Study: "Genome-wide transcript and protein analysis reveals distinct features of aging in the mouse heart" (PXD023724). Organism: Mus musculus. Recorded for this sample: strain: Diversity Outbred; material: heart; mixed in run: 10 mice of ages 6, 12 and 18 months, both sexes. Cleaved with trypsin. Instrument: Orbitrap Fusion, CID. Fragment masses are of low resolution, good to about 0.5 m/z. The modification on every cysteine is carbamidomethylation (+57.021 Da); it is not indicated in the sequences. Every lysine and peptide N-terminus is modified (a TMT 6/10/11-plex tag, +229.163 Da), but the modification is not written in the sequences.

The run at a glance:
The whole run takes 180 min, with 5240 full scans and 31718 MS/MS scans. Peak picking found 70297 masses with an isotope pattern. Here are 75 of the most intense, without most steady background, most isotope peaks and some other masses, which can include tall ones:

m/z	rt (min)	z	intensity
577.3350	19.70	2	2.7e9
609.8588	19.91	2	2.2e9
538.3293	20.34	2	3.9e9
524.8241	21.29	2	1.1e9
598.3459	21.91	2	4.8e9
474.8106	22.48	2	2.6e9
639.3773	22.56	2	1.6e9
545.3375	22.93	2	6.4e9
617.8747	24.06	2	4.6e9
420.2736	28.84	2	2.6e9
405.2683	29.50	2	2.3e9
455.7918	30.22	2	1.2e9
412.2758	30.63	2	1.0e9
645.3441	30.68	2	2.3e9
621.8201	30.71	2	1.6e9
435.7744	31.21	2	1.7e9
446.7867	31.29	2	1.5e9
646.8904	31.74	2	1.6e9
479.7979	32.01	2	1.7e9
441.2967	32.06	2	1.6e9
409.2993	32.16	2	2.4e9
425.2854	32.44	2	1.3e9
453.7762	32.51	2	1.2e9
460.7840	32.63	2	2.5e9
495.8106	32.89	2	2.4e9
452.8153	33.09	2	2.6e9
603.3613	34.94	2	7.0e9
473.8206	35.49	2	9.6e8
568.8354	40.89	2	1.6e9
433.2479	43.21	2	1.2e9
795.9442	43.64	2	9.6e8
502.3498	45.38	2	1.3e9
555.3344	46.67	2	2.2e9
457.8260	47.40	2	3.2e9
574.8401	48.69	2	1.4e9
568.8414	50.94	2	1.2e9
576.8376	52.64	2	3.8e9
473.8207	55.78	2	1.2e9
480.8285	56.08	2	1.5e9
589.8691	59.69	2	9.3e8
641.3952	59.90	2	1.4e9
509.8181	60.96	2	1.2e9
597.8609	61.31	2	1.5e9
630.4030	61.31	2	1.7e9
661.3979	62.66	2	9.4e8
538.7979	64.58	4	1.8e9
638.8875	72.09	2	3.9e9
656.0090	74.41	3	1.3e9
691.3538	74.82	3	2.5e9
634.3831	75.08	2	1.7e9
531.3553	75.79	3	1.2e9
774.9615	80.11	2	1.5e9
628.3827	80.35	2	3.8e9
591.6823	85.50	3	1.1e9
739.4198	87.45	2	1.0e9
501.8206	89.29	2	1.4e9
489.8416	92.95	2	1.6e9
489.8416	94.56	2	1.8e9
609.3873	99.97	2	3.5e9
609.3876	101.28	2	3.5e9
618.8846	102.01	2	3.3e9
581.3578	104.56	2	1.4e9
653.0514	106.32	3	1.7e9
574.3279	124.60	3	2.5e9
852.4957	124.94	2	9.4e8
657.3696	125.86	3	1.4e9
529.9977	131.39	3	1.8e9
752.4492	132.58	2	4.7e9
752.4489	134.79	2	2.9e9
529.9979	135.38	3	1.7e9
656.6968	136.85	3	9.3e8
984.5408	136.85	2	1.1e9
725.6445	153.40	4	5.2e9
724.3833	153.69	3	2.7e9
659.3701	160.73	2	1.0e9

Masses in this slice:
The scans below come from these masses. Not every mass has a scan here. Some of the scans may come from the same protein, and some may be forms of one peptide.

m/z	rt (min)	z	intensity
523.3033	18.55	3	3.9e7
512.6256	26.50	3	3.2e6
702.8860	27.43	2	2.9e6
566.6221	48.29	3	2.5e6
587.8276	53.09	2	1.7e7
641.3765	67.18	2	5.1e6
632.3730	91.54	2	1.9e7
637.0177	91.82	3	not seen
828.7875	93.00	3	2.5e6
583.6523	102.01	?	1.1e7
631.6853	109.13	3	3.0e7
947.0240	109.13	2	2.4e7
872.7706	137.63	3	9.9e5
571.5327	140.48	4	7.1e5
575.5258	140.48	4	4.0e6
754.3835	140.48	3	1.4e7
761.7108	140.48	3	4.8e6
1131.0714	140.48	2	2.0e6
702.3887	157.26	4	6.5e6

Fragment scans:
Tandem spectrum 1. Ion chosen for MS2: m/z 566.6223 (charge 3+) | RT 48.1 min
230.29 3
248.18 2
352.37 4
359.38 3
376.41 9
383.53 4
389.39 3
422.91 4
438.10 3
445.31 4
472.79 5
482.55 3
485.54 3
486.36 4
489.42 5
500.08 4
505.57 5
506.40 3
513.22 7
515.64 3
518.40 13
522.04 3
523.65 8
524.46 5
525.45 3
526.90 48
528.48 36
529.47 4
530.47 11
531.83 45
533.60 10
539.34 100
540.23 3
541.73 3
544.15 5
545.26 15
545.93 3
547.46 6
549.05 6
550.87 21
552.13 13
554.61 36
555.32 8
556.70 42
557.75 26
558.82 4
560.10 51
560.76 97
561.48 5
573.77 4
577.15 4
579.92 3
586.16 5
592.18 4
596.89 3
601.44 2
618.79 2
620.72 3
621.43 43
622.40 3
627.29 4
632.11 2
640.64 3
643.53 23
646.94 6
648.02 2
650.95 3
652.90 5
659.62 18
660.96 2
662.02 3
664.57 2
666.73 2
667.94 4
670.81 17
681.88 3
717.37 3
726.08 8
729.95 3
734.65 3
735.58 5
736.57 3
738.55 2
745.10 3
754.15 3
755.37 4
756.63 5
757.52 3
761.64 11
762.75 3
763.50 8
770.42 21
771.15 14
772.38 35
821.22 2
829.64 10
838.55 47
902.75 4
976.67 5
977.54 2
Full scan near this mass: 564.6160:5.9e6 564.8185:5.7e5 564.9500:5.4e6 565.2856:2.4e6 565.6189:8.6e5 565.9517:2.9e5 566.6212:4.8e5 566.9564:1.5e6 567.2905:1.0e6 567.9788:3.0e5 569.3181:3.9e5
Fragment annotation: no assignments
Proposed peptide: unidentified

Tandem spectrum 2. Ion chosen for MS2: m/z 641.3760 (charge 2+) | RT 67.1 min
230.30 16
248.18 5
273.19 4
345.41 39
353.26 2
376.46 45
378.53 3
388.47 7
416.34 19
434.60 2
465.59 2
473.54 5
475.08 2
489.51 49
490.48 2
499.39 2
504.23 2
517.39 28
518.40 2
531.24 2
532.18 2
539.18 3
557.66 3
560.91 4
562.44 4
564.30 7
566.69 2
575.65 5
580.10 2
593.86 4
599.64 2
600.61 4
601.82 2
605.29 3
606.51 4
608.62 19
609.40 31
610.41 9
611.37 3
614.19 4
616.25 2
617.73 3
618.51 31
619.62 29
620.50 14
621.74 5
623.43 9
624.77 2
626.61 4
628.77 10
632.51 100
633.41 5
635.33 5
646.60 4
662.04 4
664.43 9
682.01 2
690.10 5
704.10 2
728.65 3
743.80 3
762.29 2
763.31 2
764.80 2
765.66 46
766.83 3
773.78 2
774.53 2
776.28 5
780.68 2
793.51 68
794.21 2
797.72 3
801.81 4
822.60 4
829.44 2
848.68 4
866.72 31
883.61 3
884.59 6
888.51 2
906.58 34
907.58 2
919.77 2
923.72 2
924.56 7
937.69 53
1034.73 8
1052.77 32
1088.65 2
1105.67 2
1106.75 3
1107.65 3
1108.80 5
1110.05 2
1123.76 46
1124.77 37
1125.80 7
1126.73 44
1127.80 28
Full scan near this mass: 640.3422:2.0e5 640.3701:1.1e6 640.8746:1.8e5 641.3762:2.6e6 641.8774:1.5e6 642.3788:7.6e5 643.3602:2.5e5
Fragment annotation:
376.46,y1
489.51,y2
618.51,y3
765.66,y4
866.72,y5
937.69,y6
345.41,b1
416.34,b2
517.39,b3
664.43,b4
793.51,b5
906.58,b6
848.68,y5-H2O
499.39,b3-H2O
632.51,parent-H2O++
490.48,y2 isotope
518.40,b3 isotope
766.83,y4 isotope
907.58,b6 isotope
Proposed peptide: DATFEIK (very strong)

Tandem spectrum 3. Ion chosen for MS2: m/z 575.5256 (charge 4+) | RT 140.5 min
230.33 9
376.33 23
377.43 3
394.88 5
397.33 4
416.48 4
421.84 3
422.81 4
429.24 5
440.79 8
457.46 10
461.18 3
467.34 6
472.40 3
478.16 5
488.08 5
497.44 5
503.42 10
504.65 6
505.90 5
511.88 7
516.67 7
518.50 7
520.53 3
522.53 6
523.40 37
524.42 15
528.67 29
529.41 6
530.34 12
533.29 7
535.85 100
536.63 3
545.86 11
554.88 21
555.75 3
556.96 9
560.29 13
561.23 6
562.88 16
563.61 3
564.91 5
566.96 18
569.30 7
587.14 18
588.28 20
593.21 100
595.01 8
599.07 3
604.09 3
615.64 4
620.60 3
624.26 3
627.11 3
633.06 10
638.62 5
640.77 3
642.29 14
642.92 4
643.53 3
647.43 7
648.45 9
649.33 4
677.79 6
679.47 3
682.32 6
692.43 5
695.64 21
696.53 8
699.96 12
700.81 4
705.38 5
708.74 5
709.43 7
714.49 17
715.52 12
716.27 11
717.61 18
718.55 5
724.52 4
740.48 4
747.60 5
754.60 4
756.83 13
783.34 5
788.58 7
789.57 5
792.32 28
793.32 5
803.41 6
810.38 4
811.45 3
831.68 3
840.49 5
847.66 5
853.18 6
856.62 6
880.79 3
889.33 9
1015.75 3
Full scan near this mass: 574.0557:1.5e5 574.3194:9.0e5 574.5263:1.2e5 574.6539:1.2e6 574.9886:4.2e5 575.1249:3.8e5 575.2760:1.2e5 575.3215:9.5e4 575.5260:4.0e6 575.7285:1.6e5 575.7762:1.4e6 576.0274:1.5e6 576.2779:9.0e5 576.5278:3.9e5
Fragment annotation: no assignments
Proposed peptide: none found

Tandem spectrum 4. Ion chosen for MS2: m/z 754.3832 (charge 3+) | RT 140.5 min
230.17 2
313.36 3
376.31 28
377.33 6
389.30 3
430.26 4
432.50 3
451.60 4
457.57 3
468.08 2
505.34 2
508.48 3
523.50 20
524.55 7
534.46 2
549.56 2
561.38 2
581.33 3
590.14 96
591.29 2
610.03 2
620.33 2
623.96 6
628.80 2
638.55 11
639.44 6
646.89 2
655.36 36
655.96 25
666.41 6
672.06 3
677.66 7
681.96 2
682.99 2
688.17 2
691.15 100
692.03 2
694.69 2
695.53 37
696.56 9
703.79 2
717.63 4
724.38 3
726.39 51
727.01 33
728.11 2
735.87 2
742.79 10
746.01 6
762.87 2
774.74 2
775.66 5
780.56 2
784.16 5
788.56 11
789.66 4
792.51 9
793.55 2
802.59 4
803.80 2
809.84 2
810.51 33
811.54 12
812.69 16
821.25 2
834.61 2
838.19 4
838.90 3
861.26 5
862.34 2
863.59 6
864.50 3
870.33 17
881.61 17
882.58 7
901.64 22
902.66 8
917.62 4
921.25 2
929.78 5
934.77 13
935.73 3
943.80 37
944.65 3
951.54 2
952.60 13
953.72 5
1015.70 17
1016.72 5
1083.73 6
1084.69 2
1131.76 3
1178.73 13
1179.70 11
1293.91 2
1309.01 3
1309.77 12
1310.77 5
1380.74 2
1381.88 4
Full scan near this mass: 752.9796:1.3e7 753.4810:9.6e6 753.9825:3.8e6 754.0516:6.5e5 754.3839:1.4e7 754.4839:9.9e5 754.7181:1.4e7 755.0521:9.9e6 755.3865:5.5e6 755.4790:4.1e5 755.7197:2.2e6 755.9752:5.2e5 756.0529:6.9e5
Fragment annotation:
376.31,y1
523.50,y2
638.55,y3
695.53,y4
810.51,y5
881.61,y6
952.60,y7
1083.73,y8
623.96,y9++
457.57,b2
788.56,b5
901.64,b6
1015.70,b7
1178.73,b8
590.14,b8++
1309.77,b9
655.36,b9++
691.15,b10++
726.39,b11++
784.16,b12++
812.69,b13++
870.33,b14++
943.80,b15++
792.51,y5-H2O
863.59,y6-H2O
934.77,b15-H2O++
377.33,y1 isotope
524.55,y2 isotope
639.44,y3 isotope
696.56,y4 isotope
789.66,b5 isotope
793.55,y5-H2O isotope
811.54,y5 isotope
864.50,y6-H2O isotope
882.58,y6 isotope
902.66,b6 isotope
953.72,y7 isotope
1016.72,b7 isotope
1084.69,y8 isotope
1179.70,b8 isotope
1310.77,b9 isotope
Proposed peptide: LNMEAINYMAADGDFK (very strong)

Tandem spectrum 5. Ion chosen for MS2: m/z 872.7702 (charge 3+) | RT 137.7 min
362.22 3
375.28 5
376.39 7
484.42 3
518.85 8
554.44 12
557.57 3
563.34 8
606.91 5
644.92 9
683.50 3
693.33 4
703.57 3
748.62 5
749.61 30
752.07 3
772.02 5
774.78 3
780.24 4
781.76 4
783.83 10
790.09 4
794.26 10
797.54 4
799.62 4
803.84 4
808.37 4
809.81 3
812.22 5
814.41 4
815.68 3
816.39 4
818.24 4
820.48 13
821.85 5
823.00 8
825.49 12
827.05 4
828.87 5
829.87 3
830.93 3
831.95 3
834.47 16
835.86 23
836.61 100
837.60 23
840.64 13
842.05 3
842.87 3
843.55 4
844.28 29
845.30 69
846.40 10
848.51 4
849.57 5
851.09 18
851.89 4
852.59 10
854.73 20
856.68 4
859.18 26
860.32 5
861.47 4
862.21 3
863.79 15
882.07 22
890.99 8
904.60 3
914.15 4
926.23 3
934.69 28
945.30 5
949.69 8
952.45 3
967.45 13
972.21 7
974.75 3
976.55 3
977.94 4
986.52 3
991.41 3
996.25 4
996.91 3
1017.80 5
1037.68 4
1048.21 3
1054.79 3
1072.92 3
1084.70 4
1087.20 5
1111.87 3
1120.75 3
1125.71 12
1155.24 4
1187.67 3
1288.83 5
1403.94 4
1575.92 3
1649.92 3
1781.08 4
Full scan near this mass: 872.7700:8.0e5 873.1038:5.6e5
Fragment annotation:
376.39,y1
749.61,y4
836.61,y5
949.69,y6
820.48,b6
967.45,b7
1054.79,b8
1125.71,b9
1288.83,b10
644.92,b10++
1403.94,b11
783.83,b12++
834.47,b13++
1781.08,b14
934.69,b15++
554.44,b9-H2O++
882.07,b14-H2O++
825.49,y12++ or b13-H2O++
837.60,y5 isotope
Proposed peptide: AAGYDLFSAYDYTISPM(ox)EK (very strong)

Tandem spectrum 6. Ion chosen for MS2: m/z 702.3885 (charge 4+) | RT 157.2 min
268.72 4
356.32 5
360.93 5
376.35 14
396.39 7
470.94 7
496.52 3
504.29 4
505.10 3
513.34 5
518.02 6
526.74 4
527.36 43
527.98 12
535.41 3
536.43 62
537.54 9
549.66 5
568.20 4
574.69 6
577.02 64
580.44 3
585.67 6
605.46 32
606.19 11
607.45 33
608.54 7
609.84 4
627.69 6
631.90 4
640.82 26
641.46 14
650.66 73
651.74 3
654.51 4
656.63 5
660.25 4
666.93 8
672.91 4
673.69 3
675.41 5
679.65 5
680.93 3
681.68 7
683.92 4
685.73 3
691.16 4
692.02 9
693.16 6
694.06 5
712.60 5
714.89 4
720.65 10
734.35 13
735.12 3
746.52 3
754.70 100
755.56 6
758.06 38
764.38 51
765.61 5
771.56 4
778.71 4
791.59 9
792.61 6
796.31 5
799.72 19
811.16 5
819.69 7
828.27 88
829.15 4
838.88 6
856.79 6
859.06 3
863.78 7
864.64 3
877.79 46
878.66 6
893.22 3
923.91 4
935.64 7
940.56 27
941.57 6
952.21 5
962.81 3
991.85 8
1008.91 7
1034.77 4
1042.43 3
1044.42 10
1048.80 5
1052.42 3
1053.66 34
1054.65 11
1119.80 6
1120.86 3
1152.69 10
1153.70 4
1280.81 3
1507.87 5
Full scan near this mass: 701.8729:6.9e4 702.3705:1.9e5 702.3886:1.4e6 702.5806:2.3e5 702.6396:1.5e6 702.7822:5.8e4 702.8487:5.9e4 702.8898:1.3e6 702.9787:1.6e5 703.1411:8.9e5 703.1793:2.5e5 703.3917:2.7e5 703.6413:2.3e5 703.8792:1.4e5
Fragment annotation:
376.35,y1
536.43,y2
607.45,y3
720.65,y4
791.59,y5
650.66,y11++
764.38,y13++
799.72,y14++
828.27,y15++
877.79,y16++
962.81,y18++
1048.80,y20++
654.51,b3
940.56,b7
1053.66,b8
527.36,b8++
1152.69,b9
577.02,b9++
605.46,b10++
1280.81,b11
1507.87,b13
754.70,b13++
1044.42,b20++
537.54,y2 isotope
608.54,y3 isotope
941.57,b7 isotope
1054.65,b8 isotope
1153.70,b9 isotope
Proposed peptide: NFYGGN(deam)GIVGAQVPLGAGIALACK (moderate) / N(deam)FYGGNGIVGAQVPLGAGIALACK (very weak)

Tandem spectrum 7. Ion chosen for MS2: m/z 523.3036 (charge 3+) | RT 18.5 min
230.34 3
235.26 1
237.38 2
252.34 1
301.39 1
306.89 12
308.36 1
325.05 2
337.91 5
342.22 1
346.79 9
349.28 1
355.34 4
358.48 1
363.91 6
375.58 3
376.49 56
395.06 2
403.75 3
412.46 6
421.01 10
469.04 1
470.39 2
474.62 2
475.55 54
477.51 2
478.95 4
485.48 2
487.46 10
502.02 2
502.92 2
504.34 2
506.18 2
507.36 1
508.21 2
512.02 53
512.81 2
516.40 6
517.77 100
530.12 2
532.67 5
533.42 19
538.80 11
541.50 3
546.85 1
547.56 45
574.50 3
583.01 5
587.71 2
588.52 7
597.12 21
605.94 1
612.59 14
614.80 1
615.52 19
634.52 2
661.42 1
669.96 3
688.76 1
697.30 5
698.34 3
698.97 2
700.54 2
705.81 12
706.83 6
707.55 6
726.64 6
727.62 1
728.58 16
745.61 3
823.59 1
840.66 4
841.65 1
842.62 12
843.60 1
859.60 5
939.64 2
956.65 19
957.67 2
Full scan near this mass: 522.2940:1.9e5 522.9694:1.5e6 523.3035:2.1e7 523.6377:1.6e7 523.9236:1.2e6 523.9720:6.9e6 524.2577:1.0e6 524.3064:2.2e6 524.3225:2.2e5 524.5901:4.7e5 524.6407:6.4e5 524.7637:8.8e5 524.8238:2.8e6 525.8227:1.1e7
Fragment annotation:
376.49,y1
475.55,y2
612.59,y3
306.89,y3++
726.64,y4
363.91,y4++
840.66,y5
421.01,y5++
477.51,y6++
541.50,y7++
487.46,b3
615.52,b4
728.58,b5
842.62,b6
956.65,b7
478.95,b7++
547.56,b8++
597.12,b9++ or y8-H2O++
517.77,parent-H2O+++
727.62,y4 isotope
841.65,y5 isotope
843.60,b6 isotope
957.67,b7 isotope
Proposed peptide: AGEQINNHVK (very strong)

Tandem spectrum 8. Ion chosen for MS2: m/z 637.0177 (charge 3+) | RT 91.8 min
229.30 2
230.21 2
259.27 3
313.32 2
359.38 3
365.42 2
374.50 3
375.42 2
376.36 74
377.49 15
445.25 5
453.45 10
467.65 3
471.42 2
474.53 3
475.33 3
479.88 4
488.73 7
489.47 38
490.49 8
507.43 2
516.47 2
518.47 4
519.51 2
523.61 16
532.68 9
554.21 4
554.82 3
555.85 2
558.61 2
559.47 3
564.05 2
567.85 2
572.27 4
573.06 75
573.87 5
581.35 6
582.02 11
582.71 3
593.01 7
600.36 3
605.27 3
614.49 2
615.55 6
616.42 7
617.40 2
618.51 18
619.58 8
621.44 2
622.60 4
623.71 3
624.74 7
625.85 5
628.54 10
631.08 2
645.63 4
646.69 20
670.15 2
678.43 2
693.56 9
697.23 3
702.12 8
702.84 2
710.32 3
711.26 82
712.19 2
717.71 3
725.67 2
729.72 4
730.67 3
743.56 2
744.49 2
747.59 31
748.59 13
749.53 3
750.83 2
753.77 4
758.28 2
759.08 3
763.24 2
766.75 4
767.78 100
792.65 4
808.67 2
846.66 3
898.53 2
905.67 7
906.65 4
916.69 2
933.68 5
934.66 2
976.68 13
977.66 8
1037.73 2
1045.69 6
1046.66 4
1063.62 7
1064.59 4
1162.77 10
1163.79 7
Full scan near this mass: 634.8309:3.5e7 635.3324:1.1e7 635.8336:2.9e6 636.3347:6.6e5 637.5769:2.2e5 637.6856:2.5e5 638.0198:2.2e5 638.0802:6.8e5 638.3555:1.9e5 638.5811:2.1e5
Fragment annotation:
376.36,y1
489.47,y2
618.51,y3
747.59,y4
846.66,y5
933.68,y6
559.47,y8++
717.71,y11++
678.43,b4
792.65,b5
905.67,b6
453.45,b6++
976.68,b7
1063.62,b8
532.68,b8++
1162.77,b9
582.02,b9++
646.69,b10++
711.26,b11++
767.78,b12++
359.38,y1-NH3
1045.69,b8-H2O
523.61,b8-H2O++
573.06,b9-H2O++
702.12,b11-H2O++
377.49,y1 isotope
490.49,y2 isotope
619.58,y3 isotope
748.59,y4 isotope
906.65,b6 isotope
934.66,y6 isotope
977.66,b7 isotope
1064.59,b8 isotope
1163.79,b9 isotope
Proposed peptide: M(ox)VN(deam)SNLASVEELK (strong) / M(ox)VNSN(deam)LASVEELK (very weak)

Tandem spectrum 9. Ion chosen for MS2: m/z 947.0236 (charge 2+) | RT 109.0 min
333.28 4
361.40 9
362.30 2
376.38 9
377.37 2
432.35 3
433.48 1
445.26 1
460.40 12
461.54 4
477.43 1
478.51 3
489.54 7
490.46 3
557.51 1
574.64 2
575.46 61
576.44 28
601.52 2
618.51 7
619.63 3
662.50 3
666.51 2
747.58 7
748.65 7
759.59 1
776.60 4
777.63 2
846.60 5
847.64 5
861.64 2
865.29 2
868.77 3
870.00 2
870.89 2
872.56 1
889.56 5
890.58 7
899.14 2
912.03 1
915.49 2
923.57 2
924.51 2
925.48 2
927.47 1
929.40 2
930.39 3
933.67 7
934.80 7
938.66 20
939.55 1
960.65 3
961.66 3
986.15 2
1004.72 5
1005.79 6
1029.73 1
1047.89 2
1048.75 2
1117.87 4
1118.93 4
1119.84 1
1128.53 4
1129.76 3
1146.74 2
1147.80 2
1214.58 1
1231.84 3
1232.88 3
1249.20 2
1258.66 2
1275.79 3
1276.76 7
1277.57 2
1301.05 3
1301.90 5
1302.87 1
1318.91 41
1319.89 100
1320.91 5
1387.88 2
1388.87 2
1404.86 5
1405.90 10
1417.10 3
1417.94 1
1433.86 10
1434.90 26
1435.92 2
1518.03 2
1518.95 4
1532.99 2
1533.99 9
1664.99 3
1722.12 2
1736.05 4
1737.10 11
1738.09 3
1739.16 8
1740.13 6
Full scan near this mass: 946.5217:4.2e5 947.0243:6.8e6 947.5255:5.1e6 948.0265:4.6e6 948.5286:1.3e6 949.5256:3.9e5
Against scan 8, this peptide measures about 16.00 Da lighter. Shared peaks include that scan's y1, y2, y3, y4, y5 and y6. Shifted by that mass: scan 8's b4 to 662.50, b5 to 776.60, b6 to 889.56, b7 to 960.65, b9 to 1146.74.
Fragment annotation:
376.38,y1
489.54,y2
618.51,y3
747.58,y4
846.60,y5
933.67,y6
1004.72,y7
1117.87,y8
1231.84,y9
1318.91,y10
1433.86,y11
361.40,b1
460.40,b2
575.46,b3
662.50,b4
776.60,b5
889.56,b6
960.65,b7
1146.74,b9
1275.79,b10
1404.86,b11
1518.03,b12
1301.90,y10-NH3
333.28,a1
432.35,a2
861.64,a6
362.30,b1 isotope
377.37,y1 isotope
461.54,b2 isotope
490.46,y2 isotope
576.44,b3 isotope
619.63,y3 isotope
777.63,b5 isotope
1302.87,y10-NH3 isotope
Proposed peptide: MVN(deam)SNLASVEELK (very strong)

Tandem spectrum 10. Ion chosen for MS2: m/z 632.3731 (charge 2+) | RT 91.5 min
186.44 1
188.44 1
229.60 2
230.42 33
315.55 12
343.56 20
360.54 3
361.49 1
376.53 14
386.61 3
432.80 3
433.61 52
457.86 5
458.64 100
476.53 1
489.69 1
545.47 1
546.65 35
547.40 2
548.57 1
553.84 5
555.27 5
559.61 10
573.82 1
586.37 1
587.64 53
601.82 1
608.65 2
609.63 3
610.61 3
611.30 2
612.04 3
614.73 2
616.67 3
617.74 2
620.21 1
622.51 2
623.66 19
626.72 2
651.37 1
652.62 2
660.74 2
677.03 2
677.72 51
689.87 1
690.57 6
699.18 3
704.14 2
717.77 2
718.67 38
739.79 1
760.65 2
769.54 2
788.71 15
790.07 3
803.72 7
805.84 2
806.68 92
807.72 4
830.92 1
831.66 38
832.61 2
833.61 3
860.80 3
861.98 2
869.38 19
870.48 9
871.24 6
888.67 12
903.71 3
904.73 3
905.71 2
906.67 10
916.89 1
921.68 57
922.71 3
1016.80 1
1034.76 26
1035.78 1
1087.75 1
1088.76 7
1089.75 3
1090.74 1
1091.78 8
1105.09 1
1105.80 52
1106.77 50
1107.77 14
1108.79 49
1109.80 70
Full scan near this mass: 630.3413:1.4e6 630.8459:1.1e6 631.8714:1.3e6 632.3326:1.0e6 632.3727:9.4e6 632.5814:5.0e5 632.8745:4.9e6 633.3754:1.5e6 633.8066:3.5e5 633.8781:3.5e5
Fragment annotation:
376.53,y1
433.61,y2
546.65,y3
677.72,y4
806.68,y5
921.68,y6
343.56,b1
458.64,b2
587.64,b3
718.67,b4
831.66,b5
888.67,b6
660.74,y4-NH3
788.71,y5-H2O
903.71,y6-H2O
904.73,y6-NH3
315.55,a1
559.61,a3
803.72,a5
860.80,a6
623.66,parent-H2O++
807.72,y5 isotope
832.61,b5 isotope
905.71,y6-NH3 isotope
922.71,y6 isotope
Proposed peptide: LDEMLGK (very strong)

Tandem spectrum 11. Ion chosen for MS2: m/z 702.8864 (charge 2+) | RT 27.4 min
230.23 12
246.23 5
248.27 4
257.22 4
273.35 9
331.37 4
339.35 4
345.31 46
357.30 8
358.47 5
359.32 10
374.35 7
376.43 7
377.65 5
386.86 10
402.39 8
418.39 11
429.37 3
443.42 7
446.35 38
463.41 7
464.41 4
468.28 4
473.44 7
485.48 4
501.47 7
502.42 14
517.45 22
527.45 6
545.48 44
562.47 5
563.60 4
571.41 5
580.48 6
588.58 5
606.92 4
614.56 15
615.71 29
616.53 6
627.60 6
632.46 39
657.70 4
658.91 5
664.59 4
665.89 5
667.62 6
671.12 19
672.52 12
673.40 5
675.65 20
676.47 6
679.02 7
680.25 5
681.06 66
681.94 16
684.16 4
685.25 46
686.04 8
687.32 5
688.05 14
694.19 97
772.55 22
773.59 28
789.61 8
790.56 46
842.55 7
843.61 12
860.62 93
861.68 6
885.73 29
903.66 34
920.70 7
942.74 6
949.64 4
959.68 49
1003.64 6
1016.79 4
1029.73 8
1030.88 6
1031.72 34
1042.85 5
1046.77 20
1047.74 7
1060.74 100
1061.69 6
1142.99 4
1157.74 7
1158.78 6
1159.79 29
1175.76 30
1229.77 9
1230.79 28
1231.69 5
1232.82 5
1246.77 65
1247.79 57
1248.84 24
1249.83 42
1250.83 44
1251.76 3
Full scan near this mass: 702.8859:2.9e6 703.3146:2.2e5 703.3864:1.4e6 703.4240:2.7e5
Fragment annotation:
246.23,y2
374.35,y3
502.42,y4
773.59,y7
860.62,y8
959.68,y9
1060.74,y10
345.31,b1
446.35,b2
545.48,b3
632.46,b4
790.56,b6
903.66,b7
1031.72,b8
1159.79,b9
1230.79,b10
357.30,y3-NH3
485.48,y4-NH3
842.55,y8-H2O
843.61,y8-NH3
942.74,y9-NH3
527.45,b3-H2O
614.56,b4-H2O
772.55,b6-H2O
885.73,b7-H2O
418.39,a2
517.45,a3
694.19,parent-H2O++
861.68,y8 isotope
1061.69,y10 isotope
1231.69,b10 isotope
Proposed peptide: DTVSASLQQAR (very strong)

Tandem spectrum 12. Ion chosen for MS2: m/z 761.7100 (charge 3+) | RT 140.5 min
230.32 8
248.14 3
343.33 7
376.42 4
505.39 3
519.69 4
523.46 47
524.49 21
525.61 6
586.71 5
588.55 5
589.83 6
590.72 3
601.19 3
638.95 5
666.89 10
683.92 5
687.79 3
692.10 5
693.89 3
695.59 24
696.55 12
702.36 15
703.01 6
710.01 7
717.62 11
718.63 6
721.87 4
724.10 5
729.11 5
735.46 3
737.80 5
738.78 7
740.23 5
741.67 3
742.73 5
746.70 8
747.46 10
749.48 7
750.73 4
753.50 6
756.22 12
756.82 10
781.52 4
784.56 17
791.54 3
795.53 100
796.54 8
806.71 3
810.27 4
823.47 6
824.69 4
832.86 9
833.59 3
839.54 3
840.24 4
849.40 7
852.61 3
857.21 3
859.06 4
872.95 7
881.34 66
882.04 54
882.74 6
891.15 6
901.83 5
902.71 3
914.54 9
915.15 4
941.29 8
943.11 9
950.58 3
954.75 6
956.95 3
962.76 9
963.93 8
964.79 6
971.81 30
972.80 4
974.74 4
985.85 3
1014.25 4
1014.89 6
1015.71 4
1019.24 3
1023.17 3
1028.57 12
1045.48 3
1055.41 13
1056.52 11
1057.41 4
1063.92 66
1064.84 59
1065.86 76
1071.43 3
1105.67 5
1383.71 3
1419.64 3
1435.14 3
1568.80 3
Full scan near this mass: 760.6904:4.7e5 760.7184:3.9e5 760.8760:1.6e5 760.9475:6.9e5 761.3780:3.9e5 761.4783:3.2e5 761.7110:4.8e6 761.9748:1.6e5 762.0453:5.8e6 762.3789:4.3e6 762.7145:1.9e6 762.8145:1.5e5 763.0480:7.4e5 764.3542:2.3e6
Fragment annotation: no assignments
Proposed peptide: no peptide assigned

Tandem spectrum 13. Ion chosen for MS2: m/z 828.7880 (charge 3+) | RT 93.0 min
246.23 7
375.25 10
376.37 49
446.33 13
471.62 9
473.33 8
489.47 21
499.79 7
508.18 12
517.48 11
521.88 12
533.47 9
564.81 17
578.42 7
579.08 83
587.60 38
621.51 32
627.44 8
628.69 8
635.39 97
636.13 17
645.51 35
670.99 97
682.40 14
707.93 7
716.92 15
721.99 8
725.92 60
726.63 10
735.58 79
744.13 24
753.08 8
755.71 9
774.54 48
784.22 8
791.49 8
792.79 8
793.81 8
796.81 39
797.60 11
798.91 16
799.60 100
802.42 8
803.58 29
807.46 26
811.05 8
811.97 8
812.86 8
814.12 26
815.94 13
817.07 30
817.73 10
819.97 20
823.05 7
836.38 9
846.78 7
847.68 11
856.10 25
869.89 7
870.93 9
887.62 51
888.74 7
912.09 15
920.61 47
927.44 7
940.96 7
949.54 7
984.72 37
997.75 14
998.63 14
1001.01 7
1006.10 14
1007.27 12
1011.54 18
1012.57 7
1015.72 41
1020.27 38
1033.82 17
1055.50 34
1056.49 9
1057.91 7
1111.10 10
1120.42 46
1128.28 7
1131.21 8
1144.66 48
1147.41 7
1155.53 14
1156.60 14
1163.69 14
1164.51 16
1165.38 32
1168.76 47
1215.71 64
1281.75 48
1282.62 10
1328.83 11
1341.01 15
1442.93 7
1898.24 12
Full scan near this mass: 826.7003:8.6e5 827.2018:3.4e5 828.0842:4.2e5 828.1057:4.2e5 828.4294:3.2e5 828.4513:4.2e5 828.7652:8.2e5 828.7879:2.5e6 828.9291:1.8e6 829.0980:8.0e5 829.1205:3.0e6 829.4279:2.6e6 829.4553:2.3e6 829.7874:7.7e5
Fragment annotation:
246.23,y2
375.25,y3
446.33,y4
517.48,y5
645.51,y6
774.54,y7
887.62,y8
1015.72,y9
1144.66,y10
1215.71,y11
1328.83,y12
1442.93,y13
721.99,y13++
949.54,y17++
587.60,b1
471.62,b4++
521.88,b5++
579.08,b6++
635.39,b7++
1341.01,b8
670.99,b8++
735.58,b9++
799.60,b10++
856.10,b11++
920.61,b12++
984.72,b13++
1020.27,b14++
1055.50,b15++
1120.42,b16++
627.44,y6-H2O
726.63,b9-H2O++
823.05,parent-H2O+++
888.74,y8 isotope
Proposed peptide: KPQETNLAEQLEQAAEAR (very strong)

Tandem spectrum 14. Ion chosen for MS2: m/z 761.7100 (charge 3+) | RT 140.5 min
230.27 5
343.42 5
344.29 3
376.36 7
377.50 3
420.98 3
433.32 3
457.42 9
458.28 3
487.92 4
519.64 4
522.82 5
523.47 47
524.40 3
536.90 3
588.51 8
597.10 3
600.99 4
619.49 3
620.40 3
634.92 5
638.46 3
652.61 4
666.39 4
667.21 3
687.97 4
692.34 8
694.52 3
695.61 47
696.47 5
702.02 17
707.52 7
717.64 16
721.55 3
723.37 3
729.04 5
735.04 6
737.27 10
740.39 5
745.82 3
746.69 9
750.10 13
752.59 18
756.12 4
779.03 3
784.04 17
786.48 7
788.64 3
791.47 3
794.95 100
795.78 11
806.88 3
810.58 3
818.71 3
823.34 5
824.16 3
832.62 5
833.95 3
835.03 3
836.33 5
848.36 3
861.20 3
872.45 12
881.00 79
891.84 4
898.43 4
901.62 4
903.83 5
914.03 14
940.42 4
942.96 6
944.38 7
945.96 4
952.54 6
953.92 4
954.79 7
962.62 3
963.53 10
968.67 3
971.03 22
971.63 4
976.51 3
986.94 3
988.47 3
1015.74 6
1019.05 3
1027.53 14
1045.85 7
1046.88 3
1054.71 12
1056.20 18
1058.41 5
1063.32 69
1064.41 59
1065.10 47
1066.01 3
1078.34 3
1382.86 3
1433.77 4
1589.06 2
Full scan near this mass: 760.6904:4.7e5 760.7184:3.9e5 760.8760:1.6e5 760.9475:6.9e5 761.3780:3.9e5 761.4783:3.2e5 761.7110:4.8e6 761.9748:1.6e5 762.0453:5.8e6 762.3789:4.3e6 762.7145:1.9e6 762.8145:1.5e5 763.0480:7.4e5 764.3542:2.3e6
Relative to scan 4, this peptide measures about 21.98 Da heavier. Shared peaks include scan 4's b2, b5, b6, b7, y1, y2, y3 and y4. Shifted by that mass, divided by the ion's charge: that scan's b12++ to 794.95, b14++ to 881.00, y5 to 832.62, y9++ to 634.92.
Fragment annotation:
376.36,y1
523.47,y2
638.46,y3
695.61,y4
832.62,y5
487.92,y7++
634.92,y9++
1382.86,y10
784.04,y12++
914.03,y14++
971.03,y15++
343.42,b1
457.42,b2
588.51,b3
788.64,b5
901.62,b6
1015.74,b7
794.95,b12++
881.00,b14++
717.64,b11-H2O++ or b4
458.28,b2 isotope
524.40,y2 isotope
696.47,y4 isotope
Proposed peptide: LNMEAINYMAADGDFK with a sodium ion in place of a proton (+21.982 Da) (unlocalised) (strong)

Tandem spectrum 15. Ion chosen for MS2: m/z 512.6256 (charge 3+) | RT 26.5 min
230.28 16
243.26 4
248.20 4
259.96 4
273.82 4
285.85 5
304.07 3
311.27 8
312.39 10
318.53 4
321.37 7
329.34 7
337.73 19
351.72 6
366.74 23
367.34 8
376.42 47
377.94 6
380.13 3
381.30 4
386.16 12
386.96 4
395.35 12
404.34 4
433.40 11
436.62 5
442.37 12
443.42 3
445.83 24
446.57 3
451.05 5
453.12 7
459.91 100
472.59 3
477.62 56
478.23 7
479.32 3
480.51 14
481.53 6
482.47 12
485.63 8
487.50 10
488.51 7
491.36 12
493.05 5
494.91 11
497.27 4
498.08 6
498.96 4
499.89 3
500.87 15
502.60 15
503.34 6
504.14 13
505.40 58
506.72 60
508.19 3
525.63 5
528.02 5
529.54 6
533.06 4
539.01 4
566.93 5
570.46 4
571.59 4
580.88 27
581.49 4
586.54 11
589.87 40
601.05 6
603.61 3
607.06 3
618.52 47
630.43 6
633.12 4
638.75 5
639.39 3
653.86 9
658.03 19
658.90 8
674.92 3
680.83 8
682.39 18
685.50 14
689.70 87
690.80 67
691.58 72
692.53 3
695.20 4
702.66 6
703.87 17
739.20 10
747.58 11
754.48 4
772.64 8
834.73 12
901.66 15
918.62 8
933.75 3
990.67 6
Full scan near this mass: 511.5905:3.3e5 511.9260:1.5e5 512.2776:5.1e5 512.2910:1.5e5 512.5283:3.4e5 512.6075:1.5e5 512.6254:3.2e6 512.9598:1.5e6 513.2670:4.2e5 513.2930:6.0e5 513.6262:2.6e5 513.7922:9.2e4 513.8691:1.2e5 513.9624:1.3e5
Fragment annotation:
376.42,y1
505.40,y2
618.52,y3
747.58,y4
834.73,y5
933.75,y6
990.67,y7
395.35,b5++
918.62,b6
459.91,b6++
580.88,b8++
506.72,parent-H2O+++
Proposed peptide: RCGVSELEK (very strong)

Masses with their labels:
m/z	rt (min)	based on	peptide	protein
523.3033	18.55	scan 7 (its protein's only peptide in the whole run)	AGEQINNHVK	Serpina6 (rests on one peptide)
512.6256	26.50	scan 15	RCGVSELEK	Pi4ka
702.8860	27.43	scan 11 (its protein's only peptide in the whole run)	DTVSASLQQAR	Mon1a (rests on one peptide)
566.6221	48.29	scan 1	unknown	-
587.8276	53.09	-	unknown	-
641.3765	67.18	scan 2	DATFEIK	Pdha1
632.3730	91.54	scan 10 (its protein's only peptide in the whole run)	LDEMLGK	Smim12 (rests on one peptide)
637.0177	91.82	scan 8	M(ox)VN(deam)SNLASVEELK (site uncertain)	Pdha1
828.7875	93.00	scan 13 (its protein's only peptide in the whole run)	KPQETNLAEQLEQAAEAR	Usp28 (rests on one peptide)
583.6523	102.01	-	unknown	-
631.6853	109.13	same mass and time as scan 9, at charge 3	MVN(deam)SNLASVEELK	Pdha1
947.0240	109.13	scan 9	MVN(deam)SNLASVEELK	Pdha1
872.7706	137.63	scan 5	AAGYDLFSAYDYTISPM(ox)EK	Dut
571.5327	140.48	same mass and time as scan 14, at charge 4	LNMEAINYMAADGDFK with a sodium ion in place of a proton (+21.982 Da); the site is not settled	Lgals1
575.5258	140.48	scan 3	unknown	-
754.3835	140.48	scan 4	LNMEAINYMAADGDFK	Lgals1
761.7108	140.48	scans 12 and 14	LNMEAINYMAADGDFK, carrying a sodium ion in place of a proton (+21.982 Da) at an undetermined site	Lgals1
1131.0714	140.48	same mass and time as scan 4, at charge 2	LNMEAINYMAADGDFK	Lgals1
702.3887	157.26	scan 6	NFYGGN(deam)GIVGAQVPLGAGIALACK (site uncertain)	Pdha1

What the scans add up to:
- Scans 2, 6, 8 and 9: 3 peptides of Pyruvate dehydrogenase E1 component subunit alpha, somatic form, mitochondrial (Pdha1, P35486). These scans cover residues 33-39, 159-182 and 324-336 of its 390 residues.